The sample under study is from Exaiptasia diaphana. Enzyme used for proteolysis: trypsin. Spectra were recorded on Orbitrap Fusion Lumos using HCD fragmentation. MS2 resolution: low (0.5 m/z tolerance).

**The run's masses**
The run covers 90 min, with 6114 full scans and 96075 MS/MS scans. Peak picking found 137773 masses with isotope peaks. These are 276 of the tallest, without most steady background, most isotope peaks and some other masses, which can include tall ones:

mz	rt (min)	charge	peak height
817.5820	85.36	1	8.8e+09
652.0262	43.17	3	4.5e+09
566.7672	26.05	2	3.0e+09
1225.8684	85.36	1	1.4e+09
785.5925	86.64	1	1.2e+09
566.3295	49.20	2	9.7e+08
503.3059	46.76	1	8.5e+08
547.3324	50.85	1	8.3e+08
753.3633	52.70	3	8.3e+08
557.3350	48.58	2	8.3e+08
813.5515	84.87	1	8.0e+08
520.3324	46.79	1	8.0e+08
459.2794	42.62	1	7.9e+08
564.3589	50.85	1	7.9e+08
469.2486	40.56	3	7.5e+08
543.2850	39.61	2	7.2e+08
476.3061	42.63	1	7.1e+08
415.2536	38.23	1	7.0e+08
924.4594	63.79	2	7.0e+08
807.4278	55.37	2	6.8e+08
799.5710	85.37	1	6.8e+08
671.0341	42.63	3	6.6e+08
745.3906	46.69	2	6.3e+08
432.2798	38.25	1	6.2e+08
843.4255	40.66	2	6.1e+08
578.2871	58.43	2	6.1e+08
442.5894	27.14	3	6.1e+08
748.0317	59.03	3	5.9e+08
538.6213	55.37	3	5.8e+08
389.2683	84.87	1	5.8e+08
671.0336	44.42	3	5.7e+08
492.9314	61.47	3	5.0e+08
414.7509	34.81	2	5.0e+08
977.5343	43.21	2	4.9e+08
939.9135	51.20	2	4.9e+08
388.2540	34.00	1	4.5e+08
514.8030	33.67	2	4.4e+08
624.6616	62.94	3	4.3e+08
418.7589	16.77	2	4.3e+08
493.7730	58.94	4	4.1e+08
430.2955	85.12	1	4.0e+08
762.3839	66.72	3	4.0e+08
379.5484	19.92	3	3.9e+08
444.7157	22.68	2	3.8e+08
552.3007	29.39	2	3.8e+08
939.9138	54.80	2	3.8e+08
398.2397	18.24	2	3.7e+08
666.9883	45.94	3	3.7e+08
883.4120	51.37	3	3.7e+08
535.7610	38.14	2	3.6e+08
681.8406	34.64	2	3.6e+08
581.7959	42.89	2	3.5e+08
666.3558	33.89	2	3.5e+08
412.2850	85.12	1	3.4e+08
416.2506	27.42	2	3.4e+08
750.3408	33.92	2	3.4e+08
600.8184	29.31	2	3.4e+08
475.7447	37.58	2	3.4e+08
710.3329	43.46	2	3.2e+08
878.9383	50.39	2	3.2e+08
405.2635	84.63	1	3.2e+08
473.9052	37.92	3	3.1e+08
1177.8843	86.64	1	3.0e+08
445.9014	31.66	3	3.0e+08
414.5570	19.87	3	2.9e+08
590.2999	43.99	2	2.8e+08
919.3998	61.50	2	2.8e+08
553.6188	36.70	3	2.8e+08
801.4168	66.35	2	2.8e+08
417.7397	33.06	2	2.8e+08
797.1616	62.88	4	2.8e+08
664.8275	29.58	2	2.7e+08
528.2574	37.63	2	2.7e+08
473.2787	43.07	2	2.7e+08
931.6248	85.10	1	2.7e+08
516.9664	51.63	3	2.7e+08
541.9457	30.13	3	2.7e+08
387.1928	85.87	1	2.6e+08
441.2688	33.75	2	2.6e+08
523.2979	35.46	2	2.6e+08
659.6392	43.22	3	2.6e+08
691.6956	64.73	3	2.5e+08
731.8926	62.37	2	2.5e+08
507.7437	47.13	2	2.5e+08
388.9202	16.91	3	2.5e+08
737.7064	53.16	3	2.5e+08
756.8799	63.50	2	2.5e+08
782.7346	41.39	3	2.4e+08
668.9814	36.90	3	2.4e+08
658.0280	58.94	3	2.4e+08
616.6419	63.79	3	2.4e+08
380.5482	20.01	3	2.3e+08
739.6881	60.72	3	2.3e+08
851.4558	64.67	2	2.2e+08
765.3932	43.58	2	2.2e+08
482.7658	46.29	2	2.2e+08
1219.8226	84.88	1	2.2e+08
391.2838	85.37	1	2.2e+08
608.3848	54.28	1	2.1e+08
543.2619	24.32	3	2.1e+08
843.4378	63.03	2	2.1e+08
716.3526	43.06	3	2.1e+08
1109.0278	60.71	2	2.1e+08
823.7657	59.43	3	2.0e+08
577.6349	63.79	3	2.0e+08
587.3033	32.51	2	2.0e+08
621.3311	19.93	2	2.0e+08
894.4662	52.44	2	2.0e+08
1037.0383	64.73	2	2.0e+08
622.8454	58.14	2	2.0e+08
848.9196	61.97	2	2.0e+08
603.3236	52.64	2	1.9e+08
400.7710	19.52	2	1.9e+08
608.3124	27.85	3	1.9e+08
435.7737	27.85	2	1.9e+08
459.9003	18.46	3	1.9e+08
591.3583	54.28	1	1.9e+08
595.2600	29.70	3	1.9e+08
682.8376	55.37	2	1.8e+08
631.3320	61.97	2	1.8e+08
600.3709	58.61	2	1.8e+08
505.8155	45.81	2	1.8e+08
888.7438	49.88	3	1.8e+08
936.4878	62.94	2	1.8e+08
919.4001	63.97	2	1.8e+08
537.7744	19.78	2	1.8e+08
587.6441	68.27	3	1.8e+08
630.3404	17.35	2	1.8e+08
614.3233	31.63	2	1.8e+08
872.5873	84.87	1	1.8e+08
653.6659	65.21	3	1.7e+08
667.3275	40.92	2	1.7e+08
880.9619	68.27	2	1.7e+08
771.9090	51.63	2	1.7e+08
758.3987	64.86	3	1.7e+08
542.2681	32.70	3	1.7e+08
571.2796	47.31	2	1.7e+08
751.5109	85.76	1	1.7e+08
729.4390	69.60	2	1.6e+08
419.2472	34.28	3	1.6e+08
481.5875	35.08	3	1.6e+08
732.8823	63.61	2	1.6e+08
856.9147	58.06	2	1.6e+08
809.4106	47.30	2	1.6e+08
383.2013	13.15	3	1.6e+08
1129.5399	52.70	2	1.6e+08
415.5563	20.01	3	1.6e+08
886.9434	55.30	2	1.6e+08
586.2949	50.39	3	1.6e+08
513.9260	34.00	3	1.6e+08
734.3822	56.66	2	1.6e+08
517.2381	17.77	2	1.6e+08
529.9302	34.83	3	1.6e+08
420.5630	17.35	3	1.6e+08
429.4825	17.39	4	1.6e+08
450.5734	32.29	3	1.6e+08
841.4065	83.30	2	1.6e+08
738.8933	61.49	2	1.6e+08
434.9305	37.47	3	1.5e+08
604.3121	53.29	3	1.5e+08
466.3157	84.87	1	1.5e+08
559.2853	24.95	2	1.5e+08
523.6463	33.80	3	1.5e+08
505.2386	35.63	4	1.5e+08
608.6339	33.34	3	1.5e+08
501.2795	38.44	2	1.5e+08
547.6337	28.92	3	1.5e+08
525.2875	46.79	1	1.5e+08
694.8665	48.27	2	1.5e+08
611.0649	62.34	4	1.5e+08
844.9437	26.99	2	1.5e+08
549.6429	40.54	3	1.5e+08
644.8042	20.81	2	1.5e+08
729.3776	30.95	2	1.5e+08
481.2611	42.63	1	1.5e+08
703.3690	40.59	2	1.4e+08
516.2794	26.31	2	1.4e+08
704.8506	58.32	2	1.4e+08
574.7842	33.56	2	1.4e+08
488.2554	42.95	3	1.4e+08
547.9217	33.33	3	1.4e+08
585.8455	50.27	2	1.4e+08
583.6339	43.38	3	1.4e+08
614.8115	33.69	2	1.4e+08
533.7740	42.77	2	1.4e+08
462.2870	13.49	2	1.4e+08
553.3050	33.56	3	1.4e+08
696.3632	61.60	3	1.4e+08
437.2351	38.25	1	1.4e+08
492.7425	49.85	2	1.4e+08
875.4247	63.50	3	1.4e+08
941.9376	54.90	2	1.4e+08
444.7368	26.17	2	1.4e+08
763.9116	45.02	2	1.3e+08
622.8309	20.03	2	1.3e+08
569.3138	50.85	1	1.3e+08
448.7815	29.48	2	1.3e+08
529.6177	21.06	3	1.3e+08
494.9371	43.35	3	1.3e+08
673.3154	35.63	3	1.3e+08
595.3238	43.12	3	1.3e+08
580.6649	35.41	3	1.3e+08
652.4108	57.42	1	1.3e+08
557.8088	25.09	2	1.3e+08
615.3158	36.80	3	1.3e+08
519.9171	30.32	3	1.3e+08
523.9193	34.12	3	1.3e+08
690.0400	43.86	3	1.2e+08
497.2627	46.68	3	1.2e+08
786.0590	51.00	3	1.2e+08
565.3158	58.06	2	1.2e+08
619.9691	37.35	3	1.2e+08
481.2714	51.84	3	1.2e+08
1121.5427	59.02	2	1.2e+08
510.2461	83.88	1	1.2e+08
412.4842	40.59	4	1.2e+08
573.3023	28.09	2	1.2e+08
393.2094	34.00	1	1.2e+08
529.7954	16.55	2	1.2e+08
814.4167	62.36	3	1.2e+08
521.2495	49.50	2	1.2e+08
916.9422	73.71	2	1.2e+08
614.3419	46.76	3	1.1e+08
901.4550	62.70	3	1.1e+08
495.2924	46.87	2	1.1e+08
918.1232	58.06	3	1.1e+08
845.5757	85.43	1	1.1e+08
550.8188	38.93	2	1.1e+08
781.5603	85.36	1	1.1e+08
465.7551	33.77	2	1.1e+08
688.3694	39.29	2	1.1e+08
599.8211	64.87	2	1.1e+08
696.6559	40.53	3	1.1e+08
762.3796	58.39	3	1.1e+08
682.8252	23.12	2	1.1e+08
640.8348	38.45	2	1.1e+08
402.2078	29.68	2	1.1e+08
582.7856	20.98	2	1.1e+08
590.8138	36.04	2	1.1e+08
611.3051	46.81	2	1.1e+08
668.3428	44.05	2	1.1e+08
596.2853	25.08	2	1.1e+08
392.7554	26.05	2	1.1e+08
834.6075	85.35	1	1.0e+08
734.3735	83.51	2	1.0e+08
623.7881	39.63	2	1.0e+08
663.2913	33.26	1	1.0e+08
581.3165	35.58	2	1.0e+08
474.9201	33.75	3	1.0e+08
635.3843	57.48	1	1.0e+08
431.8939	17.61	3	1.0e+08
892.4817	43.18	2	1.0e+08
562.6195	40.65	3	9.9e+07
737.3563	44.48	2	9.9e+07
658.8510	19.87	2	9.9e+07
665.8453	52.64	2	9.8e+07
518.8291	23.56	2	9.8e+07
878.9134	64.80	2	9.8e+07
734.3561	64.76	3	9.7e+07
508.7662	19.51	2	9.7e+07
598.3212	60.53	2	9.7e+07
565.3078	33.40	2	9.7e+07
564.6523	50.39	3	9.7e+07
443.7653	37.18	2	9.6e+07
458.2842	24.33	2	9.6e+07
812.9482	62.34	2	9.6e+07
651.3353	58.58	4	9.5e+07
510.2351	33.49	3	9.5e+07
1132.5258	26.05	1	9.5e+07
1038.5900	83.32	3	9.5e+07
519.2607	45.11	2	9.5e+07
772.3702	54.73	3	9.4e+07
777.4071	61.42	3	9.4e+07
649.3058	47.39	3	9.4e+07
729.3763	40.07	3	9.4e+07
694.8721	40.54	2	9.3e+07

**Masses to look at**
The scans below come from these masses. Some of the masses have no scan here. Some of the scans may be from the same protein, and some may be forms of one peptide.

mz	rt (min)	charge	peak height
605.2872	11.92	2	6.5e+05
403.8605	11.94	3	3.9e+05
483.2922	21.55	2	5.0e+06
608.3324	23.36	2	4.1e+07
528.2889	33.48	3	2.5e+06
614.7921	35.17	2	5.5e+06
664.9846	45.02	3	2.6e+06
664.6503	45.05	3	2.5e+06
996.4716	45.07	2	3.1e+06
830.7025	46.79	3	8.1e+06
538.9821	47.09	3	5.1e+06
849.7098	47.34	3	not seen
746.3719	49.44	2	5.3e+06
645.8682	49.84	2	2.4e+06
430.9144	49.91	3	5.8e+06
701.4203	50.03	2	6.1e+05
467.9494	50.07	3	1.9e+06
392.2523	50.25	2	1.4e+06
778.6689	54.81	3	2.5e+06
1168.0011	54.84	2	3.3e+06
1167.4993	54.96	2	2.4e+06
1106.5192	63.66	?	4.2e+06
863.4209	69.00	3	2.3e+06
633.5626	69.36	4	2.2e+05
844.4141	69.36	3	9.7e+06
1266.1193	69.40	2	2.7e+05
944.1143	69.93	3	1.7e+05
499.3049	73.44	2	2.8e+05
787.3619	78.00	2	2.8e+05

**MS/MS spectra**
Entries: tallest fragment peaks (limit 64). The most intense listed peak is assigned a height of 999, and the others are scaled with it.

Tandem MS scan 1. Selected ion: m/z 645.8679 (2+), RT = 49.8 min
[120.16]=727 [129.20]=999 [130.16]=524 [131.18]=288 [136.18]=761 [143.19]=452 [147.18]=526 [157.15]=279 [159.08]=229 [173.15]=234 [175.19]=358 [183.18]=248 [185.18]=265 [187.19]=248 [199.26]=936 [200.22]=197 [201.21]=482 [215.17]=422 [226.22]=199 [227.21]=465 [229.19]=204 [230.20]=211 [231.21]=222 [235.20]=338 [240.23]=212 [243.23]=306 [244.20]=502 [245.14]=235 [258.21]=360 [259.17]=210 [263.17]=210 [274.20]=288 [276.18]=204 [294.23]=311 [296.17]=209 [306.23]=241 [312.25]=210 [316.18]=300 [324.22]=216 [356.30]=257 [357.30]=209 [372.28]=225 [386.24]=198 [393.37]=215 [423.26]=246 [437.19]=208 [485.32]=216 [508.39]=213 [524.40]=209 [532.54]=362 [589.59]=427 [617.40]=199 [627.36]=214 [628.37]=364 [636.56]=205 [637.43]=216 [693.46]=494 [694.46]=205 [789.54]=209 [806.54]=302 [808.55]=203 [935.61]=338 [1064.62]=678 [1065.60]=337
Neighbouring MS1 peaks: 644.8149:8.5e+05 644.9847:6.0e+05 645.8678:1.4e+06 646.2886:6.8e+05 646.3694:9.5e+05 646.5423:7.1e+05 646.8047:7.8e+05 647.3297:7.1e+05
Top candidate: LLEELGKDVFK (confidence 99%)
Ions assigned: immonium F at 120.16 | y1-18 at 129.20 | y1 at 147.18 | a2 at 199.26 | b2 at 227.21 | y2-18 at 276.18 | y2 at 294.23 | b3 at 356.30 | y3 at 393.37 | b4 at 485.32 | y4 at 508.39 | y10(2+) at 589.59 | y5 at 636.56 | y6 at 693.46 | y6 13C at 694.46 | y7-17 at 789.54 | y7 at 806.54 | y8 at 935.61 | y9 at 1064.62 | y9 13C at 1065.60

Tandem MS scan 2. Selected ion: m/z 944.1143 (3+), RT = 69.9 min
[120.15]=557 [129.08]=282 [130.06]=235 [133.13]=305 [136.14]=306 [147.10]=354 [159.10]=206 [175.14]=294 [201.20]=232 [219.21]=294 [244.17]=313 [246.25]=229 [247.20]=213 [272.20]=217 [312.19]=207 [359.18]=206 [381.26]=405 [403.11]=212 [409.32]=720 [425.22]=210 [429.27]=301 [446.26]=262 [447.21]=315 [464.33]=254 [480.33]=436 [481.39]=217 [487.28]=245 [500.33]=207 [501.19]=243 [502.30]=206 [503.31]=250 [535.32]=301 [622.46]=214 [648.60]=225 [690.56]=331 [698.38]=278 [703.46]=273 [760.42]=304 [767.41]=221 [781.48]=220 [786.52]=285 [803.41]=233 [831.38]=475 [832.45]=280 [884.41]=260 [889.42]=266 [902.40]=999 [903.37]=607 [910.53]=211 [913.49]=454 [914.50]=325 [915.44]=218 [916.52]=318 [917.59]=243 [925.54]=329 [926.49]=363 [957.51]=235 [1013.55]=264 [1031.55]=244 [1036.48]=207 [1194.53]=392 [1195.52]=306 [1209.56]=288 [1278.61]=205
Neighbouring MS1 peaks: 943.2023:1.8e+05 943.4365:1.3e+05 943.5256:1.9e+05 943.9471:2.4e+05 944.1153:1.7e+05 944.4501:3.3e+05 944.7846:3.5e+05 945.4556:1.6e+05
Top candidate: C(pyrocam)RASEEDAPPLSVQLYDLLYENHK (confidence 70%) / another sequence or form (confidence 30%)
Ions assigned: y1-18 at 129.08 | immonium Y at 136.14 | y1 at 147.10 | a2 at 272.20 | b9(2+) at 500.33 | y5 at 690.56 | b13(2+) or b6-18 at 698.38 | y6 at 803.41 | b7 at 831.38 | b7 13C at 832.45 | b8-18 at 884.41 | b8 at 902.40 | b8 13C at 903.37 | y7 at 916.52 | y8-18 at 1013.55 | y8 at 1031.55 | y9 at 1194.53 | y9 13C at 1195.52 | b11 at 1209.56 | b12-18 at 1278.61

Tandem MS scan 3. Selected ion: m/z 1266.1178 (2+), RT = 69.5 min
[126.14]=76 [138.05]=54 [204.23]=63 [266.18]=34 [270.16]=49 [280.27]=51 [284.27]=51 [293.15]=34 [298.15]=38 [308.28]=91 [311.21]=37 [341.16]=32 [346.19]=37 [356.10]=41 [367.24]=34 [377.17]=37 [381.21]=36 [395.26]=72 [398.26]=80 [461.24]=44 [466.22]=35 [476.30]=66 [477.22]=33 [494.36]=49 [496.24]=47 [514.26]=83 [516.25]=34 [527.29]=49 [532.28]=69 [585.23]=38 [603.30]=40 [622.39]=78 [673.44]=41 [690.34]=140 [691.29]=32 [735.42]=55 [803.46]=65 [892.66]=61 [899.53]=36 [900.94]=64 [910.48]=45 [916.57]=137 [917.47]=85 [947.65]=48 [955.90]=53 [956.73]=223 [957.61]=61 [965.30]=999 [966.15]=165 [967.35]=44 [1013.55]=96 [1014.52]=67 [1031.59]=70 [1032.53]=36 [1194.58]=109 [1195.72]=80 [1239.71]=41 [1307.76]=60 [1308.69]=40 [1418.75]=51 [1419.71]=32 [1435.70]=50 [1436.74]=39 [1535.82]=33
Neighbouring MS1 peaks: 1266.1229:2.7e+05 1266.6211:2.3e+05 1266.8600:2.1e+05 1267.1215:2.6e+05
Top candidate: ASEEDAPPLSVQLYDLLYENHK (confidence 99%)
Ions assigned: y2-18 at 266.18 | b3-18 at 270.16 | y2 at 284.27 | y3-17 at 381.21 | y3 at 398.26 | b5-18 at 514.26 | y4 at 527.29 | b5 at 532.28 | b6-18 at 585.23 | b6 at 603.30 | y5-17 at 673.44 | y5 at 690.34 | y5 13C at 691.29 | y6 at 803.46 | y7-17 at 899.53 | b9 at 910.48 | y7 at 916.57 | y7 13C at 917.47 | y16(2+) at 965.30 | y8-18 at 1013.55 | y8 at 1031.59 | y8 13C at 1032.53 | y9 at 1194.58 | y9 13C at 1195.72 | y10 at 1307.76 | y10 13C at 1308.69 | y11-17 at 1418.75 | y11-17 13C at 1419.71 | y11 at 1435.70 | y11 13C at 1436.74

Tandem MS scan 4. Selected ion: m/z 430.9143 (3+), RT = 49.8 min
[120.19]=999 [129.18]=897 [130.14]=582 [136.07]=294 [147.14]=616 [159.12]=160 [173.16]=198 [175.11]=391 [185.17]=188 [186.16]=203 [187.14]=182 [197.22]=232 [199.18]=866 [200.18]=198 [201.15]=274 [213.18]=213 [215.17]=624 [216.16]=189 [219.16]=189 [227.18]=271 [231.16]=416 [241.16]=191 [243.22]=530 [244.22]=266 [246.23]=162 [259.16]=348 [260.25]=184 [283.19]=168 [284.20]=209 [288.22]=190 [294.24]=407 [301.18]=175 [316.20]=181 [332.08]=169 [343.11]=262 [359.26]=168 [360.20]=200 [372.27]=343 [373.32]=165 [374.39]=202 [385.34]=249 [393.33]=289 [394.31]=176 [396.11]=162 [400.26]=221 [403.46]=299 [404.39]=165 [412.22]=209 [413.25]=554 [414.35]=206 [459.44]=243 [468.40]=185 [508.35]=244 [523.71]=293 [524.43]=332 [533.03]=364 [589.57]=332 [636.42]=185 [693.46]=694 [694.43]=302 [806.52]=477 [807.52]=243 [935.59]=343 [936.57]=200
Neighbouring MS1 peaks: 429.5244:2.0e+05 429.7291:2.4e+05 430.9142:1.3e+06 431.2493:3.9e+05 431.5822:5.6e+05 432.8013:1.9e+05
The same neutral mass as scan 1, in a different charge state and at about the same time. Recurring here: that scan's y2, y3, y4, y5, y6, y7, y8 and y10(2+).
Top candidate: LLEELGKDVFK (confidence 99%)
Ions assigned: immonium F at 120.19 | y1-18 at 129.18 | y1 at 147.14 | y3(2+) at 197.22 | a2 at 199.18 | y5(3+) at 213.18 | b2 at 227.18 | y2 at 294.24 | y3 at 393.33 | y8(2+) at 468.40 | y4 at 508.35 | y9(2+) at 533.03 | y10(2+) at 589.57 | y5 at 636.42 | y6 at 693.46 | y6 13C at 694.43 | y7 at 806.52 | y7 13C at 807.52 | y8 at 935.59 | y8 13C at 936.57

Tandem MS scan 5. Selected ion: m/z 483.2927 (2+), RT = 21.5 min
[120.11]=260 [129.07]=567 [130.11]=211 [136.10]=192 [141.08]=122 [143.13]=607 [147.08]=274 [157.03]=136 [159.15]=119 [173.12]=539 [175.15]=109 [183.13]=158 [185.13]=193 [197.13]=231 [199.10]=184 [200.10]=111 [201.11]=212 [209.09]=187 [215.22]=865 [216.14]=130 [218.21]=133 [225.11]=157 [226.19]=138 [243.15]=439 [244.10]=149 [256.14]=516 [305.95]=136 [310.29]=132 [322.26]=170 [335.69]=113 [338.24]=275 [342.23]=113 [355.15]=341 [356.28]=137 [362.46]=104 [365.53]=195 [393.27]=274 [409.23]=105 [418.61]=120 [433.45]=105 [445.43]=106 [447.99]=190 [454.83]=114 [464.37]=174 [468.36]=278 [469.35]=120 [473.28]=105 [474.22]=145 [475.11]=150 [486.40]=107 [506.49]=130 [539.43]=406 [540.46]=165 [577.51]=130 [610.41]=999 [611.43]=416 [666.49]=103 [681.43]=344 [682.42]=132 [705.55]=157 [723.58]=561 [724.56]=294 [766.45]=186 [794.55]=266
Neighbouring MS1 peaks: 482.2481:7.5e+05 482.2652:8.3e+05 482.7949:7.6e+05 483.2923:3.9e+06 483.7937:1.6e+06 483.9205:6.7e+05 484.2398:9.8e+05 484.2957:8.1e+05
Top candidate: ELIAAIHAK (confidence 99%)
Ions assigned: y1-18 at 129.07 | y1 at 147.08 | a2 at 215.22 | y2 at 218.21 | b2-18 at 225.11 | b2 at 243.15 | y6(2+) at 305.95 | b3-18 or y3-17 at 338.24 | y3 at 355.15 | b3 at 356.28 | y7(2+) at 362.46 | y4 at 468.36 | y4 13C at 469.35 | y5 at 539.43 | y5 13C at 540.46 | y6 at 610.41 | y7 at 723.58 | y7 13C at 724.56

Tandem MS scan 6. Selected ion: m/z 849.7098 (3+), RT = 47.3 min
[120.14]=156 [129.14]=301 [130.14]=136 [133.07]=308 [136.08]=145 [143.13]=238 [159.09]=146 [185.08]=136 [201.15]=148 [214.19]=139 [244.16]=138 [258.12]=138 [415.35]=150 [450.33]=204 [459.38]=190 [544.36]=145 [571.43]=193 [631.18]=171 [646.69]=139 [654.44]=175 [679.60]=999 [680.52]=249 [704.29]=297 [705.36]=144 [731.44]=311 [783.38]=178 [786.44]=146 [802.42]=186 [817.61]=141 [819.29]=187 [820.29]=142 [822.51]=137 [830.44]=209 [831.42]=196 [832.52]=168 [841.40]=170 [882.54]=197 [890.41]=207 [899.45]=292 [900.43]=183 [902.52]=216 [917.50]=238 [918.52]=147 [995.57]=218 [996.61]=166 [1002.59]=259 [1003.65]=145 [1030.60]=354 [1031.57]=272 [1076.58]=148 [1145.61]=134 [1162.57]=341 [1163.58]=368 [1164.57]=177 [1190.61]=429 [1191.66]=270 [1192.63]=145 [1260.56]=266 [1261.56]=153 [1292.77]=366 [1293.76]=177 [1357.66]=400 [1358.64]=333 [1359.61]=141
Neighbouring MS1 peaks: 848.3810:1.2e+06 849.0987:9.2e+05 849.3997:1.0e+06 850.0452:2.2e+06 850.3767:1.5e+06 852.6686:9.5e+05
Top candidate: (cam)-RGGSVGC(cam)VSLC(cam)PPSWADC(cam)GPNEK (confidence 55%) / another sequence or form (confidence 45%)
Ions assigned: y1-18 at 129.14 | b2(2+) at 136.08 | immonium W at 159.09 | b1 at 214.19 | y4(2+) at 244.16 | y2-18 or b5(2+) at 258.12 | b4 at 415.35 | b9(2+) at 459.38 | y5 at 544.36 | b6 at 571.43 | y11(2+) at 631.18 | y12(2+) at 679.60 | y6 at 704.29 | y6 13C at 705.36 | b7 at 731.44 | y7-17 or a8 at 802.42 | y7 at 819.29 | b8 at 830.44 | y8 at 890.41 | b9-18 at 899.45 | b9 at 917.50 | b9 13C at 918.52 | b18(2+) or a10 at 1002.59 | b10 at 1030.60 | b10 13C at 1031.57 | y9 at 1076.58 | y10 at 1163.58 | y10 13C at 1164.57 | b11 at 1190.61 | b11 13C at 1191.66 | y11 at 1260.56 | y11 13C at 1261.56 | y12 at 1357.66 | y12 13C at 1358.64

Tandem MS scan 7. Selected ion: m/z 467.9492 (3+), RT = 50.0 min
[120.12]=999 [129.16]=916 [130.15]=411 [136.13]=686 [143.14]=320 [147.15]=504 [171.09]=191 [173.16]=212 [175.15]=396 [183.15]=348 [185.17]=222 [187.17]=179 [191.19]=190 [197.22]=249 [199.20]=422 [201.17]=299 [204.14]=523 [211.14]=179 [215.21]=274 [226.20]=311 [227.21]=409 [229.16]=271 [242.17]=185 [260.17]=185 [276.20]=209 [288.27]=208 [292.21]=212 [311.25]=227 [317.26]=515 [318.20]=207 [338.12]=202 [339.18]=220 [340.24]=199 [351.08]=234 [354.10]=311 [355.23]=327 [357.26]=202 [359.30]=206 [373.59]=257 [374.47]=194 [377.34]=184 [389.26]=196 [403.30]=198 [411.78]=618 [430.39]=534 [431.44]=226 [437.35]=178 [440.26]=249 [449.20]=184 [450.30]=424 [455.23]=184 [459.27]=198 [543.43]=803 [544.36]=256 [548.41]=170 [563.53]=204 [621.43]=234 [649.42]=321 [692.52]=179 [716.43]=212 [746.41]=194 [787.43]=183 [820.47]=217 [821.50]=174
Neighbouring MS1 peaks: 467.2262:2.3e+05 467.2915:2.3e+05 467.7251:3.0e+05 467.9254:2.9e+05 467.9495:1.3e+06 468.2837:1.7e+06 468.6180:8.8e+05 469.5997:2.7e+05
Top candidate: YKVEEPILLLGK (confidence 99%)
Ions assigned: y1-18 at 129.16 | immonium Y at 136.13 | y1 at 147.15 | y2 at 204.14 | b2 at 292.21 | y3 at 317.26 | y7(2+) at 377.34 | y4 or b7(2+) at 430.39 | y5 at 543.43 | y5 13C at 544.36 | b5 at 649.42 | b6 at 746.41

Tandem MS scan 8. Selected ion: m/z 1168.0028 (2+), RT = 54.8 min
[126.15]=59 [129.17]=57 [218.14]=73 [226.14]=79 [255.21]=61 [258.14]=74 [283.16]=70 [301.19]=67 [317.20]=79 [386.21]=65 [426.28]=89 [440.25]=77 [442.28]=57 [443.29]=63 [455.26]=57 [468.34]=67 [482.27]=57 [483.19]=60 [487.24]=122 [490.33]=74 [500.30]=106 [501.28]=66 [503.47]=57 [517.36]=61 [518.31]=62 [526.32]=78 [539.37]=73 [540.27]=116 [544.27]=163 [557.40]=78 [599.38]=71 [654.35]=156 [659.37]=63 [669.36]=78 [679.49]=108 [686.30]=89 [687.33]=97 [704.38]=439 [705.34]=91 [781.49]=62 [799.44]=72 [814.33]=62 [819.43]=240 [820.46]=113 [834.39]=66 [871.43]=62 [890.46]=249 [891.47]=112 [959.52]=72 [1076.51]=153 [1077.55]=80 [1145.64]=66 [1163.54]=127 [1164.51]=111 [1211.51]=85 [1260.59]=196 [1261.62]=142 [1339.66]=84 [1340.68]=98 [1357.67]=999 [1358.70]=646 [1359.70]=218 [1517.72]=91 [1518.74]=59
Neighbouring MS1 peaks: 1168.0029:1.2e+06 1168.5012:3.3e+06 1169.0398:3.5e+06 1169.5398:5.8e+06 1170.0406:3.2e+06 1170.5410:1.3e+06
Top candidate: GGSVGC(cam)VSLC(cam)PPSWADC(cam)GPNEK selected as M+1 (confidence 99%)
Ions assigned: y1-18 at 129.17 | y2-18 at 258.14 | b4-18 at 283.16 | b4 at 301.19 | y4 at 487.24 | a6 at 490.33 | b6-18 at 500.30 | b6 at 518.31 | y5-18 at 526.32 | y5 at 544.27 | b7-18 at 599.38 | y12(2+) at 679.49 | b8-18 or y6-18 at 686.30 | y6-17 or b8-17 at 687.33 | y6 or b8 at 704.38 | b9-18 at 799.44 | y7 at 819.43 | y7 13C at 820.46 | y8 at 890.46 | y8 13C at 891.47 | b10-18 at 959.52 | y9 at 1076.51 | y9 13C at 1077.55 | y10-18 at 1145.64 | y10 at 1163.54 | y10 13C at 1164.51 | y11 at 1260.59 | y11 13C at 1261.62 | y12-18 at 1339.66 | y12-17 at 1340.68 | y12 at 1357.67 | y12 13C at 1358.70 | y13 at 1517.72 | y13 13C at 1518.74

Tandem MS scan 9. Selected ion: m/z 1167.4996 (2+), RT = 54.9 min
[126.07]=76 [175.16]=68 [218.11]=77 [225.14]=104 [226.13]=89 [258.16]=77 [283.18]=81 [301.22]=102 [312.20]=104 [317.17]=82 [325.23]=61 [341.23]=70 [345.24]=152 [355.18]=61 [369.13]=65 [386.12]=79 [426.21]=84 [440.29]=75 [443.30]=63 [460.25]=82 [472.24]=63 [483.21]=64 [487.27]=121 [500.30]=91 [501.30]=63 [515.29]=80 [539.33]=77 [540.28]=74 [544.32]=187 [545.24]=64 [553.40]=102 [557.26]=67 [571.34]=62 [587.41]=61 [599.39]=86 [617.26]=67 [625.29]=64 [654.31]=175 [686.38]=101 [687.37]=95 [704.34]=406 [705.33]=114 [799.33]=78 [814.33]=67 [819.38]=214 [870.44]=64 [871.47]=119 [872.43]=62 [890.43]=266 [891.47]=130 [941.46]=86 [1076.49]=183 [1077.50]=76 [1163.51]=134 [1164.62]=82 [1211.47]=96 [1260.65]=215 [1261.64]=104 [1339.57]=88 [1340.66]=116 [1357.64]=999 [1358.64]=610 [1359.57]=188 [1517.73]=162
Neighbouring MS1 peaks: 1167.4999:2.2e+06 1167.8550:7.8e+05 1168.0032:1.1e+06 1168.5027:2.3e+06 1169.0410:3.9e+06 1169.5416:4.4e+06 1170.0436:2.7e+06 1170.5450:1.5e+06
Top candidate: GGSVGC(cam)VSLC(cam)PPSWADC(cam)GPNEK (confidence 99%)
Ions assigned: y2-18 at 258.16 | b4-18 at 283.18 | b4 at 301.22 | b5-17 at 341.23 | y4 at 487.27 | b6-18 at 500.30 | y5 at 544.32 | y5 13C at 545.24 | b7-18 at 599.39 | b7 at 617.26 | b8-18 or y6-18 at 686.38 | y6 or b8 at 704.34 | b9-18 at 799.33 | y7 at 819.38 | y8 at 890.43 | y8 13C at 891.47 | y9 at 1076.49 | y9 13C at 1077.50 | y10 at 1163.51 | y10 13C at 1164.62 | y11 at 1260.65 | y11 13C at 1261.64 | y12-18 at 1339.57 | y12-17 at 1340.66 | y12 at 1357.64 | y12 13C at 1358.64 | y13 at 1517.73

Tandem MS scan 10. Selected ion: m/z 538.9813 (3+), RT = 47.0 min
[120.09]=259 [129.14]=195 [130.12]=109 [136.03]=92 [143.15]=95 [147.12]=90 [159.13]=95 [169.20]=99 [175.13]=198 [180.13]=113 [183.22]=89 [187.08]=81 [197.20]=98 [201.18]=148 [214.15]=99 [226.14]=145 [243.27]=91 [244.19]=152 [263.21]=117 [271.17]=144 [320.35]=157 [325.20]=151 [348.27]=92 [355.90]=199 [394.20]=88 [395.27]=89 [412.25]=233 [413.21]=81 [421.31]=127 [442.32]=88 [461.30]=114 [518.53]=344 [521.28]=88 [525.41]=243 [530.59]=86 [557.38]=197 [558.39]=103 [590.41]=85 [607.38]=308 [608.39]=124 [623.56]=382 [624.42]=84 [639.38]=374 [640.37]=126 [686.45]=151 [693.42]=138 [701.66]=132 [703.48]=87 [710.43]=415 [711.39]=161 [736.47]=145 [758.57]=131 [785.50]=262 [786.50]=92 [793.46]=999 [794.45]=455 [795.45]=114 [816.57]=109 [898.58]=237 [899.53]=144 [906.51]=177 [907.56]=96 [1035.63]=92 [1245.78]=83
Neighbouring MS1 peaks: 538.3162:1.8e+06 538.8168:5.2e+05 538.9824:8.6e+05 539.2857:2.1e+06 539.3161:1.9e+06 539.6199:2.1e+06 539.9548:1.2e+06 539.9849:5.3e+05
Top candidate: VNGVPLHLVEPATLR (confidence 99%)
Ions assigned: y1 at 175.13 | b2 at 214.15 | a3 at 243.27 | b3 at 271.17 | y4-18 at 442.32 | y9(2+) at 518.53 | y5 at 557.38 | y11(2+) at 623.56 | y6 at 686.45 | y13(2+) at 701.66 | y14(2+) at 758.57 | y7 at 785.50 | y7 13C at 786.50 | y8 at 898.58 | y8 13C at 899.53 | y9 at 1035.63 | y11 at 1245.78

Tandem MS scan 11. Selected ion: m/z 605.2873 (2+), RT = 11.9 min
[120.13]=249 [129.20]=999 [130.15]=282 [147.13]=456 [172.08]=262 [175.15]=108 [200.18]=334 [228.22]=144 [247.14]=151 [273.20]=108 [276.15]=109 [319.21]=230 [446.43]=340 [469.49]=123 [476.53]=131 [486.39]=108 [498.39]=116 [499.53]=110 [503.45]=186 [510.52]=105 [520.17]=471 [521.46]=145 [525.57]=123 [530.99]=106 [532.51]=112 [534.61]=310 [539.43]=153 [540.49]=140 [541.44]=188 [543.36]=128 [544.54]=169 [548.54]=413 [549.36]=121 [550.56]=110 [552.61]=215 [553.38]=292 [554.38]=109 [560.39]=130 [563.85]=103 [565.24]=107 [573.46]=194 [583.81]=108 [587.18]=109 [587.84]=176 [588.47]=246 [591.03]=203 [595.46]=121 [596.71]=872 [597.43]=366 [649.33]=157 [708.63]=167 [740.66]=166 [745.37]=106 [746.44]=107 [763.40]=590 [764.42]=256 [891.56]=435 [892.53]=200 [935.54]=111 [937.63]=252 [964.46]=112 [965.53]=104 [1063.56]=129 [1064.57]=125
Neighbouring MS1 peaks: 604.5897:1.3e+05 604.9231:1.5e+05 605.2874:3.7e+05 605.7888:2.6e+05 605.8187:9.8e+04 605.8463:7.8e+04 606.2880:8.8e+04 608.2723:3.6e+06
Top candidate: NGFKNEGC(cam)GVK (confidence 99%)
Ions assigned: immonium F at 120.13 | y1-18 at 129.20 | y1 at 147.13 | b2 at 172.08 | y2-18 at 228.22 | b3 at 319.21 | y8(2+) at 446.43 | y5 at 520.17 | b5-18 at 543.36 | y10(2+) at 548.54 | prec-18(2+) at 596.71 | y6 at 649.33 | y7-18 at 745.37 | y7 at 763.40 | y7 13C at 764.42 | y8 at 891.56 | y8 13C at 892.53 | b9 at 964.46 | b10 at 1063.56

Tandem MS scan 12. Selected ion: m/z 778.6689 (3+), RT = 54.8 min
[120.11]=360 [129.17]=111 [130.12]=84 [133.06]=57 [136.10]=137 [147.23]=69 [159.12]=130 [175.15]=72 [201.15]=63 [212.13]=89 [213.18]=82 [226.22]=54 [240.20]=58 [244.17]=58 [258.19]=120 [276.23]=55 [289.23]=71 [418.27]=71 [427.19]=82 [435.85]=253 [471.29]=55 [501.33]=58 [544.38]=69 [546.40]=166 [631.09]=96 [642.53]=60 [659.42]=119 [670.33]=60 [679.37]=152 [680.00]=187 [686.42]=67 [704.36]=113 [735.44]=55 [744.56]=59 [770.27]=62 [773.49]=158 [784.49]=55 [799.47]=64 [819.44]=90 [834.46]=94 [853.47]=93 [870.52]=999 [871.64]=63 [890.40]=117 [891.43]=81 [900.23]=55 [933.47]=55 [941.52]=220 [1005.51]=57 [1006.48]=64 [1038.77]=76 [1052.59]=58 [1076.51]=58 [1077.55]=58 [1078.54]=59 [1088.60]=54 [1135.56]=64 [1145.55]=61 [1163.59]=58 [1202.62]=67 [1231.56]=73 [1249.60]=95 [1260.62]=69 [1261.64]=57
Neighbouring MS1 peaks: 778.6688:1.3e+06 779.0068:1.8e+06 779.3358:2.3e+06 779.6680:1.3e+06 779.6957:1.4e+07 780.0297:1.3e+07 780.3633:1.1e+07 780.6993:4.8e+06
Same neutral mass as scan 9, at another charge and at about the same time. Recurring here: that scan's y5, y7, y8, y9, y10 and y11.
Top candidate: GGSVGC(cam)VSLC(cam)PPSWADC(cam)GPNEK (confidence 99%)
Ions assigned: y1-18 at 129.17 | y1 at 147.23 | immonium W at 159.12 | y4(2+) at 244.17 | y2-18 at 258.19 | y2 at 276.23 | y5 at 544.38 | y11(2+) at 631.09 | y12(2+) at 679.37 | y6 or b8 at 704.36 | b9-18 at 799.47 | y7 at 819.44 | y8 at 890.40 | y8 13C at 891.43 | y9 at 1076.51 | y10-18 at 1145.55 | y10 at 1163.59 | y11 at 1260.62 | y11 13C at 1261.64

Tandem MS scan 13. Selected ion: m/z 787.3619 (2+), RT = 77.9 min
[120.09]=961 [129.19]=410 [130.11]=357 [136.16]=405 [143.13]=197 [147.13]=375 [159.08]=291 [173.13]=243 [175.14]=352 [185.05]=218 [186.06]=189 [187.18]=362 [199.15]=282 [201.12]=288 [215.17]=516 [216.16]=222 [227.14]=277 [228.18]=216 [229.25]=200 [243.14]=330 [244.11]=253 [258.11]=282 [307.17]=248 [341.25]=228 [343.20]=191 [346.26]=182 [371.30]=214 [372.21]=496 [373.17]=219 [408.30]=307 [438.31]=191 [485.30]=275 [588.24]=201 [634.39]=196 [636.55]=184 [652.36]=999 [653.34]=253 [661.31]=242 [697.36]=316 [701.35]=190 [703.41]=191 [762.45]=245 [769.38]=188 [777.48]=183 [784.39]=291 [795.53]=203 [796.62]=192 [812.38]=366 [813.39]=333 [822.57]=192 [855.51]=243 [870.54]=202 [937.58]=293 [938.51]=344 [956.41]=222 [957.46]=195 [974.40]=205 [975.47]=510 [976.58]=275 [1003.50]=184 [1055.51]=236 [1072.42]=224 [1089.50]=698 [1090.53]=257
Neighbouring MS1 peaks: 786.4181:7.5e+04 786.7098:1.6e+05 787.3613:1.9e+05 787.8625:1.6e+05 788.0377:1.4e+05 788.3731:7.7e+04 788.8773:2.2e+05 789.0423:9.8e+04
Top candidate: (pyro)-QFLLNYC(cam)PFTC(cam)K (confidence 99%)
Ions assigned: immonium F at 120.09 | y1-18 at 129.19 | immonium Y at 136.16 | y1 at 147.13 | y2 at 307.17 | b3 at 372.21 | y3 at 408.30 | b4 at 485.30 | y5-18 at 634.39 | y5 at 652.36 | y5 13C at 653.34 | b6 at 762.45 | y6 at 812.38 | y7 at 975.47 | y7 13C at 976.58 | y8-17 at 1072.42 | y8 at 1089.50 | y8 13C at 1090.53

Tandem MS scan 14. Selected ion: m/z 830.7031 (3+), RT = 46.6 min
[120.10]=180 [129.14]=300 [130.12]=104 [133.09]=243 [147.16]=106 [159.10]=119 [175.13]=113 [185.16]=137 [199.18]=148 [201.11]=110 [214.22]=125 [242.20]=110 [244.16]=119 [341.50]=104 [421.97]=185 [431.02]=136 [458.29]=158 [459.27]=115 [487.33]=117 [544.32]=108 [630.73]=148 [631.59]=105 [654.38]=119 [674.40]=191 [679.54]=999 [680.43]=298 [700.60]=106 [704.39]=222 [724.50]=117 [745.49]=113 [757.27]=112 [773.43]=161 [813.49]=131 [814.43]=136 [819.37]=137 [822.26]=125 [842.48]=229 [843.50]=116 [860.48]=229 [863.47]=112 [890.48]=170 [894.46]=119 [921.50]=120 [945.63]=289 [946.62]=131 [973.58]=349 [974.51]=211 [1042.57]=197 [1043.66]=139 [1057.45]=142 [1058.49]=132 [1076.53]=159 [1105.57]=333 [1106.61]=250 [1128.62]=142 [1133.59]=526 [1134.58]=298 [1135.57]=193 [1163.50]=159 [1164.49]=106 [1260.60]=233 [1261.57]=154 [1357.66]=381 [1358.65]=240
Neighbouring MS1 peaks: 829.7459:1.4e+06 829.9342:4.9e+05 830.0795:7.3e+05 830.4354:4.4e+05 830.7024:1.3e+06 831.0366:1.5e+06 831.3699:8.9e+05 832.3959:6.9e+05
Relative to scan 12, this peptide measures about 156.10 Da heavier. Shared peaks include scan 12's y5, y7, y8, y9, y10, y11, y11(2+) and y12(2+).
Top candidate: RGGSVGC(cam)VSLC(cam)PPSWADC(cam)GPNEK (confidence 99%)
Ions assigned: a1 or y1-18 at 129.14 | y1 at 147.16 | immonium W at 159.10 | b2 at 214.22 | y4(2+) at 244.16 | b9(2+) at 431.02 | y4 at 487.33 | y5 at 544.32 | y11(2+) at 630.73 | b7 at 674.40 | y12(2+) at 679.54 | y6 at 704.39 | a8 at 745.49 | b8 at 773.43 | y7 at 819.37 | b9-18 at 842.48 | b9-18 13C at 843.50 | b9 at 860.48 | y8 at 890.48 | b10 at 973.58 | b10 13C at 974.51 | y9 at 1076.53 | b11 at 1133.59 | b11 13C at 1134.58 | y10 at 1163.50 | y10 13C at 1164.49 | y11 at 1260.60 | y11 13C at 1261.57 | y12 at 1357.66 | y12 13C at 1358.65

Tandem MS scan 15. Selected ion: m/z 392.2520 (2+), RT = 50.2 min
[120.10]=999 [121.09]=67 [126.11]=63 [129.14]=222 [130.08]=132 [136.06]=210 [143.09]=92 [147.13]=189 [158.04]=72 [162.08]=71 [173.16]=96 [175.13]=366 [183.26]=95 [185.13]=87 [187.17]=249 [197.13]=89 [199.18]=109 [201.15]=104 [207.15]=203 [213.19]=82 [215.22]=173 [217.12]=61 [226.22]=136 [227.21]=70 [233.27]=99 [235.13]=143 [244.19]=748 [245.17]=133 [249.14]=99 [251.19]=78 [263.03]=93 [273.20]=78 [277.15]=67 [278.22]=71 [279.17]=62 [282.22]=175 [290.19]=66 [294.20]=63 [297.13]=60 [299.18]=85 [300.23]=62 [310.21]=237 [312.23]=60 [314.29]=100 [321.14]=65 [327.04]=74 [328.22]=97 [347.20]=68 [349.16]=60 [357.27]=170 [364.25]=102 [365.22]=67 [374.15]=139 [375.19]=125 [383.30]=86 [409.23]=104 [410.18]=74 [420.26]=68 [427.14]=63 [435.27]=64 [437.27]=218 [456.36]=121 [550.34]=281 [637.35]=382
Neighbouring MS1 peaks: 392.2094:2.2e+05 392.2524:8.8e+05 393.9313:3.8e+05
Top candidate: (ac)-ATLVIPK (confidence 80%) / (ac)-ATLVLPK (confidence 5%) / another sequence or form (confidence 15%)
Ions assigned (first sequence): y1-18 at 129.14 | y1 at 147.13 | a2 at 187.17 | b2-18 at 197.13 | b2 at 215.22 | y2-18 at 226.22 | y2 at 244.19 | b3-18 at 310.21 | b3 at 328.22 | y3 at 357.27 | prec-18(2+) at 383.30 | b4-18 at 409.23 | b4 at 427.14 | y4 at 456.36 | b6 at 637.35

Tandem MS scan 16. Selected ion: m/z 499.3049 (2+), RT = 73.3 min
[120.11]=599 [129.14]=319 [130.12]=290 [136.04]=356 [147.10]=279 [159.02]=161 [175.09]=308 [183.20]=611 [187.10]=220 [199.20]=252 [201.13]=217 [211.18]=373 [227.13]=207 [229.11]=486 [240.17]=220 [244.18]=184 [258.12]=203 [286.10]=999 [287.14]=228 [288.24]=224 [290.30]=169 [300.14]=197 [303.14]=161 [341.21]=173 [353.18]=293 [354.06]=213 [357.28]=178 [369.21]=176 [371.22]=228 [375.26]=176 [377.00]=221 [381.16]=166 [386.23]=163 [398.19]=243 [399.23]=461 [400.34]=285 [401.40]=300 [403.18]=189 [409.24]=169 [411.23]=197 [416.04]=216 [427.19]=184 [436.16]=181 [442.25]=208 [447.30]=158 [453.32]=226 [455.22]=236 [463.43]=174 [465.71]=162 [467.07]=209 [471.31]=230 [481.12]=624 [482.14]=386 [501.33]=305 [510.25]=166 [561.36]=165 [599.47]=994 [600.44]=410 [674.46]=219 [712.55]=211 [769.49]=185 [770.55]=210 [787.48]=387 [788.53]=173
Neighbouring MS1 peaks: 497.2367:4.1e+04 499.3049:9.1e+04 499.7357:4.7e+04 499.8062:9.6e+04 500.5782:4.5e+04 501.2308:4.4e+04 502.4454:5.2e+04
Top candidate: (ac)-ADGLVVLLR (confidence 99%)
Ions assigned: y1 at 175.09 | a2 at 201.13 | b2-18 at 211.18 | b2 at 229.11 | a3 at 258.12 | b3 at 286.10 | y2 at 288.24 | b4-18 at 381.16 | b4 at 399.23 | y3 at 401.40 | y5 at 599.47 | y5 13C at 600.44 | y6 at 712.55 | y7 at 769.49

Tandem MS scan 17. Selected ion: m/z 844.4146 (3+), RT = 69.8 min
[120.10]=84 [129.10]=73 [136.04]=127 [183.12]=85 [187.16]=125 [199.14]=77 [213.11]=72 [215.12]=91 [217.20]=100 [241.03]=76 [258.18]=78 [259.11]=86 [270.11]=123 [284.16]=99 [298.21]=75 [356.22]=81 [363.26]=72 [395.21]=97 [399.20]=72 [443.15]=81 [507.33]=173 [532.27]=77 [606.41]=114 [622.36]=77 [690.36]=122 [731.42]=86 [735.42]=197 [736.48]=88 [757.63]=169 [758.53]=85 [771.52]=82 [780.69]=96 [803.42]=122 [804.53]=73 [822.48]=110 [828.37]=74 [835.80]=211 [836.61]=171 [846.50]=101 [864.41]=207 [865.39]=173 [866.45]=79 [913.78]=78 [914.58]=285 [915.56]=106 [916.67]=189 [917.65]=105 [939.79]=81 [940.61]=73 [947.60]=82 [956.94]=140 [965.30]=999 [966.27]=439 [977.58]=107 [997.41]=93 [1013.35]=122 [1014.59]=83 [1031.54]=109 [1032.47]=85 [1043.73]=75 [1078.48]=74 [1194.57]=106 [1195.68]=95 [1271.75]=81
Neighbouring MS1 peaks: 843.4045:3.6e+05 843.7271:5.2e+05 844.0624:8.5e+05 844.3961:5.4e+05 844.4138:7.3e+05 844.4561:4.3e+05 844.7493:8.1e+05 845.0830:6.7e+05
Same neutral mass as scan 3, at another charge and at about the same time. The peaks in common include scan 3's b5, y2, y5, y6, y8, y9 and y16(2+).
Top candidate: ASEEDAPPLSVQLYDLLYENHK (confidence 90%)
Ions assigned: y1-18 at 129.10 | immonium Y at 136.04 | b3-18 at 270.11 | y2 at 284.16 | b5 at 532.27 | y5 at 690.36 | y6 at 803.42 | y6 13C at 804.53 | y15(2+) at 916.67 | y16(2+) at 965.30 | b10 at 997.41 | y8 at 1031.54 | y8 13C at 1032.47 | b11-18 at 1078.48 | y9 at 1194.57 | y9 13C at 1195.68

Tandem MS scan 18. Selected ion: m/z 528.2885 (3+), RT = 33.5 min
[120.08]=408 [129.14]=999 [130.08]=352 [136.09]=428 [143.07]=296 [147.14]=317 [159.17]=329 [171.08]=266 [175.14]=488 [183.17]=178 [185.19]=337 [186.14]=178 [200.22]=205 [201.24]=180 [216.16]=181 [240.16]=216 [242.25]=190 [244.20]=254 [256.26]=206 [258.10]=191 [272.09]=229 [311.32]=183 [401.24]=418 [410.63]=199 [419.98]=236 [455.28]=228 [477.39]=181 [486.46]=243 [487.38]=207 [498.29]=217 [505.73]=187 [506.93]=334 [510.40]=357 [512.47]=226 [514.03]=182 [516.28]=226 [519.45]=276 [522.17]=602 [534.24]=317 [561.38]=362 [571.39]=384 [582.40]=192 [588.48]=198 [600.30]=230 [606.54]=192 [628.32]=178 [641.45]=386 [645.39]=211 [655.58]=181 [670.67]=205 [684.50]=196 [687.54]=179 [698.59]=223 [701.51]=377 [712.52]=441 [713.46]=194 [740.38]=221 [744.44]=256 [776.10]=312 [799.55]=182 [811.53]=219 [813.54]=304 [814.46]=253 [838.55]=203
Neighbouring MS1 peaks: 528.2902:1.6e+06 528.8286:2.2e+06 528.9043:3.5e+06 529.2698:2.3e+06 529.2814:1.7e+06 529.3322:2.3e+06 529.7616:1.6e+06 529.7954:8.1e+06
Top candidate: REDPFVHTIQIAR selected as M+1 (confidence 99%)
Ions assigned: immonium F at 120.08 | a1 at 129.14 | y1 at 175.14 | b3 at 401.24 | y7(2+) at 419.98 | b4 at 498.29 | prec-18(3+) at 522.17 | y5-18 or y10-18(2+) at 582.40 | y5 at 600.30 | b5-17 at 628.32 | b5 at 645.39 | y6 at 701.51 | b6 at 744.44 | y7 at 838.55

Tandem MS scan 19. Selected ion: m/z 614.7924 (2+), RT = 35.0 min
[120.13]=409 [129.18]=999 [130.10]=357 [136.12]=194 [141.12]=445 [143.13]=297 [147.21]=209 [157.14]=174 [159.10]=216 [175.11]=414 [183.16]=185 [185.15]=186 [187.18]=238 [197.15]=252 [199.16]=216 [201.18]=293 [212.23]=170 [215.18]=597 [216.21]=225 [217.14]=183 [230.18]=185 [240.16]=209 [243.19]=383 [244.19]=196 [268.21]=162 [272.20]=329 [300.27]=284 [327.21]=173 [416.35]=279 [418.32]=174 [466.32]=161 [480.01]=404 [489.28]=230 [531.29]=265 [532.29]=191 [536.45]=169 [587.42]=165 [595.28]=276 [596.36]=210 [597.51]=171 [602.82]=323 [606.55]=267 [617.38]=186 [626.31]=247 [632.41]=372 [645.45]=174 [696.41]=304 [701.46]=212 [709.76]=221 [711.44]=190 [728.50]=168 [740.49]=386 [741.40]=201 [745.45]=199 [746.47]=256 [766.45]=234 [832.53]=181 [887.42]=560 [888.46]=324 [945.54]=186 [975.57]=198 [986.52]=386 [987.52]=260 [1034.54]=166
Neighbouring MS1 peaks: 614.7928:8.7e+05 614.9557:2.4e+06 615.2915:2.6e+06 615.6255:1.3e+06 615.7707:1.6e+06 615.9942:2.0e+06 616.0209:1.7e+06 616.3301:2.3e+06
Top candidate: EIVFNC(cam)YQR (confidence 99%)
Ions assigned: immonium F at 120.13 | immonium Y at 136.12 | y1-18 at 157.14 | y1 at 175.11 | a2 at 215.18 | b2 at 243.19 | y3 at 466.32 | b4 at 489.28 | y4 at 626.31 | y5 at 740.49 | y5 13C at 741.40 | b6-18 at 745.45 | y6 at 887.42 | y6 13C at 888.46 | y7 at 986.52 | y7 13C at 987.52

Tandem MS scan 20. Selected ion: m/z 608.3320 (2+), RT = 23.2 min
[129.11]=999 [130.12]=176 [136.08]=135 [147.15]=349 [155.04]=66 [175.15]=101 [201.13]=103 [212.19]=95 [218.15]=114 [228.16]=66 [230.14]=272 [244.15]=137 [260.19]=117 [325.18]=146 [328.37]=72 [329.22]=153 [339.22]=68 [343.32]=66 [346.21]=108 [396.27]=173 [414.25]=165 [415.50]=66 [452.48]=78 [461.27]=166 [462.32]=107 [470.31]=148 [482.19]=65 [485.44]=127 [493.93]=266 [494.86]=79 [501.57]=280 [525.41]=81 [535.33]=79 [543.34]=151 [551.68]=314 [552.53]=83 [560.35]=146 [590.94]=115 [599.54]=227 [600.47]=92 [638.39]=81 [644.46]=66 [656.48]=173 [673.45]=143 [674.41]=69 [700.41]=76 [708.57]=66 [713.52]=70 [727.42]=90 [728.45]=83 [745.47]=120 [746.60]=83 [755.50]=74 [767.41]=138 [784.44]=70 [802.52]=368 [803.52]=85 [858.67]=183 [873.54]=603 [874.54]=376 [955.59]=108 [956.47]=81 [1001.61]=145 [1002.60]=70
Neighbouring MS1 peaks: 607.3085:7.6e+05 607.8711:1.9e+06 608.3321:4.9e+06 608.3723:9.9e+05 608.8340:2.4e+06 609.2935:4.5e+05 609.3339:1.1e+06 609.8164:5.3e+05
Top candidate: (ac)-ATKAELVDQAK (confidence 99%)
Ions assigned: y1-18 at 129.11 | y1 at 147.15 | y2-17 at 201.13 | y2 at 218.15 | b3-18 at 325.18 | y3-17 at 329.22 | b3 at 343.32 | y3 at 346.21 | b4-18 at 396.27 | b4 at 414.25 | y4 at 461.27 | y9(2+) at 501.57 | b5-18 at 525.41 | b10(2+) at 535.33 | b5 at 543.34 | y10(2+) at 551.68 | y5 at 560.35 | prec-18(2+) at 599.54 | b6-18 at 638.39 | b6 at 656.48 | y6 at 673.45 | y6 13C at 674.41 | b7 at 755.50 | y7-18 at 784.44 | y7 at 802.52 | y7 13C at 803.52 | y8 at 873.54 | y8 13C at 874.54 | y9 at 1001.61 | y9 13C at 1002.60

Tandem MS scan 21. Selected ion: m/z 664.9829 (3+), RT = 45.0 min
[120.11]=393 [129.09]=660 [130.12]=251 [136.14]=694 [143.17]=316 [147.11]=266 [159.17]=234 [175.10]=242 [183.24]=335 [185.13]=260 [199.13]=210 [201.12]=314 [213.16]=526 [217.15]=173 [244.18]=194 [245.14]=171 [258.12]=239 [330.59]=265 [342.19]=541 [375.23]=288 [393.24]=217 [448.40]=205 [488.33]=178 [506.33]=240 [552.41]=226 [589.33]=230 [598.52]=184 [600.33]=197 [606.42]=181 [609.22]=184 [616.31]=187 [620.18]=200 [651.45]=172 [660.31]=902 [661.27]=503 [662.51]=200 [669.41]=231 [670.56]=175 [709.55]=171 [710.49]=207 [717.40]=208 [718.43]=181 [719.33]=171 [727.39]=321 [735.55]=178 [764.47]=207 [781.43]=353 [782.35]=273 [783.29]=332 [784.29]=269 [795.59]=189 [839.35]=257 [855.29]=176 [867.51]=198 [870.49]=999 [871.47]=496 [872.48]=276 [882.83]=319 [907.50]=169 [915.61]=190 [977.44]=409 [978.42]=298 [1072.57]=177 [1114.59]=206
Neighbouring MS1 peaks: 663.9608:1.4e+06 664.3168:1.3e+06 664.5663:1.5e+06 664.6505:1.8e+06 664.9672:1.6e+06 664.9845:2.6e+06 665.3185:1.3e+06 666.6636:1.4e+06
Top candidate: M(ox)QPPPTLPDEPLPDDASR selected as M+1 (confidence 80%) / another sequence or form (confidence 20%)
Ions assigned: a1 at 120.11 | y1 at 175.10 | y2-18 at 244.18 | b2-18 at 258.12 | y4 at 448.40 | b9-18(2+) at 488.33 | y11(2+) at 606.42 | y6 at 660.31 | y6 13C at 661.27 | b7 at 781.43 | y8 at 870.49 | y8 13C at 871.47 | y10 at 1114.59

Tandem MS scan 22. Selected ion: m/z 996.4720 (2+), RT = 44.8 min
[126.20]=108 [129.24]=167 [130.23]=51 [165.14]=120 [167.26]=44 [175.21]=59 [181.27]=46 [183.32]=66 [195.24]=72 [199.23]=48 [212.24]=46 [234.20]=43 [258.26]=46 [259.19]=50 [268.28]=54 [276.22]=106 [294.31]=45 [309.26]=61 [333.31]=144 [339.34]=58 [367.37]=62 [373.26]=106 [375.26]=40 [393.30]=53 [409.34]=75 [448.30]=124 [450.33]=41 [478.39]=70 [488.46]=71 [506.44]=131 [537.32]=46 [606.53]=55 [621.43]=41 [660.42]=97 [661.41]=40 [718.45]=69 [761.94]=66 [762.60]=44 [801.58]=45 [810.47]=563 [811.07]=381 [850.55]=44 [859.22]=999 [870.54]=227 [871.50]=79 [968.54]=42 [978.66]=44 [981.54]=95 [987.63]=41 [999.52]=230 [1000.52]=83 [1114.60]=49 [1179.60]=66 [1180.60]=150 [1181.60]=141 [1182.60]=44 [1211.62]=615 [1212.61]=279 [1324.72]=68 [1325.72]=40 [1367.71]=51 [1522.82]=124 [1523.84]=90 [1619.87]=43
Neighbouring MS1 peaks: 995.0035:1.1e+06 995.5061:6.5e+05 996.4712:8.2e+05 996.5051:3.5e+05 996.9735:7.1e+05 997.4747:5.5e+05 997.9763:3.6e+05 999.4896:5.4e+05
Top candidate: M(ox)QPPPTLPDEPLPDDASR (confidence 99%)
Ions assigned: y1 at 175.21 | b2-18 at 258.26 | b2-17 at 259.19 | b2 at 276.22 | y3 at 333.31 | b3 at 373.26 | y4 at 448.30 | y11(2+) at 606.53 | y6 at 660.42 | y6 13C at 661.41 | y14(2+) at 761.94 | y15-18(2+) at 801.58 | y15(2+) at 810.47 | a8 at 850.55 | y16(2+) at 859.22 | y8 at 870.54 | y8 13C at 871.50 | y9-18 at 981.54 | prec-18(2+) at 987.63 | y9 at 999.52 | y9 13C at 1000.52 | y10 at 1114.60 | y11 at 1211.62 | y11 13C at 1212.61 | y12 at 1324.72 | y12 13C at 1325.72 | y14 at 1522.82 | y14 13C at 1523.84 | y15 at 1619.87

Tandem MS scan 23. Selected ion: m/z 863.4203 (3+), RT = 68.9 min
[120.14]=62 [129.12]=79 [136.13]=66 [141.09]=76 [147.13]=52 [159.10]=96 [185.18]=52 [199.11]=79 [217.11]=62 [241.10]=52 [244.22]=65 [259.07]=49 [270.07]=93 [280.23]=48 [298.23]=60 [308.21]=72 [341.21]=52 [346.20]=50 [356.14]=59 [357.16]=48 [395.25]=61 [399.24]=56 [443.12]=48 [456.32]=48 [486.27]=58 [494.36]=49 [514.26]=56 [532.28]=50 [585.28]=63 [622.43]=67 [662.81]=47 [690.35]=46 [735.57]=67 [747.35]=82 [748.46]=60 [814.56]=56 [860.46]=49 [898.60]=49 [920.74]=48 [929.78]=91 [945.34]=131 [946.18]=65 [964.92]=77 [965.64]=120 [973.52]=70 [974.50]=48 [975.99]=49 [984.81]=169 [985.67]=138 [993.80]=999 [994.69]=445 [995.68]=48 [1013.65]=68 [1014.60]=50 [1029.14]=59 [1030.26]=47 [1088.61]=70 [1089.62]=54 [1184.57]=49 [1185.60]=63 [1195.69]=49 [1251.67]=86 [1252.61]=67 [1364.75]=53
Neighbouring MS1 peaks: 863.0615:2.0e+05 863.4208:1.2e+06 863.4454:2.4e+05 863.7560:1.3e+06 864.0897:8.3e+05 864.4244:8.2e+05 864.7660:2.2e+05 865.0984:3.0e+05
Relative to scan 17, this peptide measures about 57.02 Da heavier. Shared peaks include scan 17's b5. Moved by the same mass: that scan's y2 to 341.21, y5 to 747.35, y6 to 860.46, y8 to 1088.61, y9 to 1251.67.
Top candidate: ASEEDAPPLSVQLYDLLYENH(cam)K (confidence 75%) / another sequence or form (confidence 25%)
Ions assigned: y1-18 at 129.12 | immonium Y at 136.13 | b2-18 at 141.09 | y1 at 147.13 | b2 at 159.10 | b3-18 at 270.07 | y2 at 341.21 | b5-18 at 514.26 | b5 at 532.28 | b6-18 at 585.28 | y5 at 747.35 | y6 at 860.46 | y15(2+) at 945.34 | y7 at 973.52 | y7 13C at 974.50 | y16-18(2+) at 984.81 | y16(2+) at 993.80 | y17(2+) at 1029.14 | y8 at 1088.61 | y8 13C at 1089.62 | y9 at 1251.67 | y9 13C at 1252.61 | y10 at 1364.75

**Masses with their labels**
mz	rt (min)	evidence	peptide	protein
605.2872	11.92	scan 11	NGFKNEGC(cam)GVK	ShKT domain-containing protein (A0A913XSI0)
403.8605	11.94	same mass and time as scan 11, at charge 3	NGFKNEGC(cam)GVK	ShKT domain-containing protein (A0A913XSI0)
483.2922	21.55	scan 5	ELIAAIHAK	Aminotransferase class V domain-containing protein (A0A913Y9N0)
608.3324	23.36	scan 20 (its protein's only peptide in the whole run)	(ac)-ATKAELVDQAK	14-3-3 domain-containing protein (A0A913YLB6) (rests on one peptide)
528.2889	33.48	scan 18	REDPFVHTIQIAR selected as M+1	Aminotransferase class V domain-containing protein (A0A913Y9N0)
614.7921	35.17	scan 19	EIVFNC(cam)YQR	Glutathione S-transferase 3, mitochondrial (A0A913XX51)
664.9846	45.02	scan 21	M(ox)QPPPTLPDEPLPDDASR selected as M+1 (uncertain)	Aminotransferase class V domain-containing protein (A0A913Y9N0), if the peptide is right
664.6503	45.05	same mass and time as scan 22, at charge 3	M(ox)QPPPTLPDEPLPDDASR	Aminotransferase class V domain-containing protein (A0A913Y9N0)
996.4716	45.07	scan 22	M(ox)QPPPTLPDEPLPDDASR	Aminotransferase class V domain-containing protein (A0A913Y9N0)
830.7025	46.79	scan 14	RGGSVGC(cam)VSLC(cam)PPSWADC(cam)GPNEK	Uncharacterized protein (A0A913XKG7)
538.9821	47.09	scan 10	VNGVPLHLVEPATLR	Small ribosomal subunit protein uS9 (A0A913XP49)
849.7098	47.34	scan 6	(cam)-RGGSVGC(cam)VSLC(cam)PPSWADC(cam)GPNEK (uncertain)	Uncharacterized protein (A0A913XKG7), if the peptide is right
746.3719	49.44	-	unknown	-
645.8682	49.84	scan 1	LLEELGKDVFK	Aminotransferase class V domain-containing protein (A0A913Y9N0)
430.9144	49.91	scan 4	LLEELGKDVFK	Aminotransferase class V domain-containing protein (A0A913Y9N0)
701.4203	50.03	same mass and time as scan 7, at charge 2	YKVEEPILLLGK	Small ribosomal subunit protein uS9 (A0A913XP49)
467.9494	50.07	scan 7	YKVEEPILLLGK	Small ribosomal subunit protein uS9 (A0A913XP49)
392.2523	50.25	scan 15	(ac)-ATLVIPK (I or L uncertain)	Glutathione S-transferase 3, mitochondrial (A0A913XX51)
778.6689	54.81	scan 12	GGSVGC(cam)VSLC(cam)PPSWADC(cam)GPNEK	Uncharacterized protein (A0A913XKG7)
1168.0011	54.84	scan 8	GGSVGC(cam)VSLC(cam)PPSWADC(cam)GPNEK selected as M+1	Uncharacterized protein (A0A913XKG7)
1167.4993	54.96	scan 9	GGSVGC(cam)VSLC(cam)PPSWADC(cam)GPNEK	Uncharacterized protein (A0A913XKG7)
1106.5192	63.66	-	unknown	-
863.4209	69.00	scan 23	ASEEDAPPLSVQLYDLLYENH(cam)K (uncertain)	Aminotransferase class V domain-containing protein (A0A913Y9N0), if the peptide is right
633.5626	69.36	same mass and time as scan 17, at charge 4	ASEEDAPPLSVQLYDLLYENHK	Aminotransferase class V domain-containing protein (A0A913Y9N0)
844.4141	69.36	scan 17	ASEEDAPPLSVQLYDLLYENHK	Aminotransferase class V domain-containing protein (A0A913Y9N0)
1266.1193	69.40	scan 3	ASEEDAPPLSVQLYDLLYENHK	Aminotransferase class V domain-containing protein (A0A913Y9N0)
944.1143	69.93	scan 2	C(pyrocam)RASEEDAPPLSVQLYDLLYENHK (uncertain)	Aminotransferase class V domain-containing protein (A0A913Y9N0), if the peptide is right
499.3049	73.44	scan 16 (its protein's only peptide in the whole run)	(ac)-ADGLVVLLR	Uroporphyrinogen-III synthase (A0A913X745) (rests on one peptide)
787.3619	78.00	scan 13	(pyro)-QFLLNYC(cam)PFTC(cam)K	ShKT domain-containing protein (A0A913XSI0)

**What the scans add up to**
- Scans 1, 3, 4, 5, 17, 18 and 22: 5 peptides of Aminotransferase class V domain-containing protein (A0A913Y9N0). These scans cover residues 104-116, 228-236, 303-320, 368-378 and 415-436 of its 475 residues. Scans 2, 21 and 23 may belong here too.
- Scans 7 and 10: 2 peptides of Small ribosomal subunit protein uS9 (A0A913XP49). These scans cover residues 29-55 of its 125 residues.
- Scans 8, 9, 12 and 14: 2 peptides of Uncharacterized protein (A0A913XKG7). These scans cover residues 83-105 of its 136 residues. Scan 6 may belong here too.
- Scans 11 and 13: 2 peptides of ShKT domain-containing protein (A0A913XSI0). These scans cover residues 70-80 and 179-190 of its 195 residues.
- Scans 15 and 19: 2 peptides of Glutathione S-transferase 3, mitochondrial (A0A913XX51). These scans cover residues 2-8 and 50-58 of its 139 residues.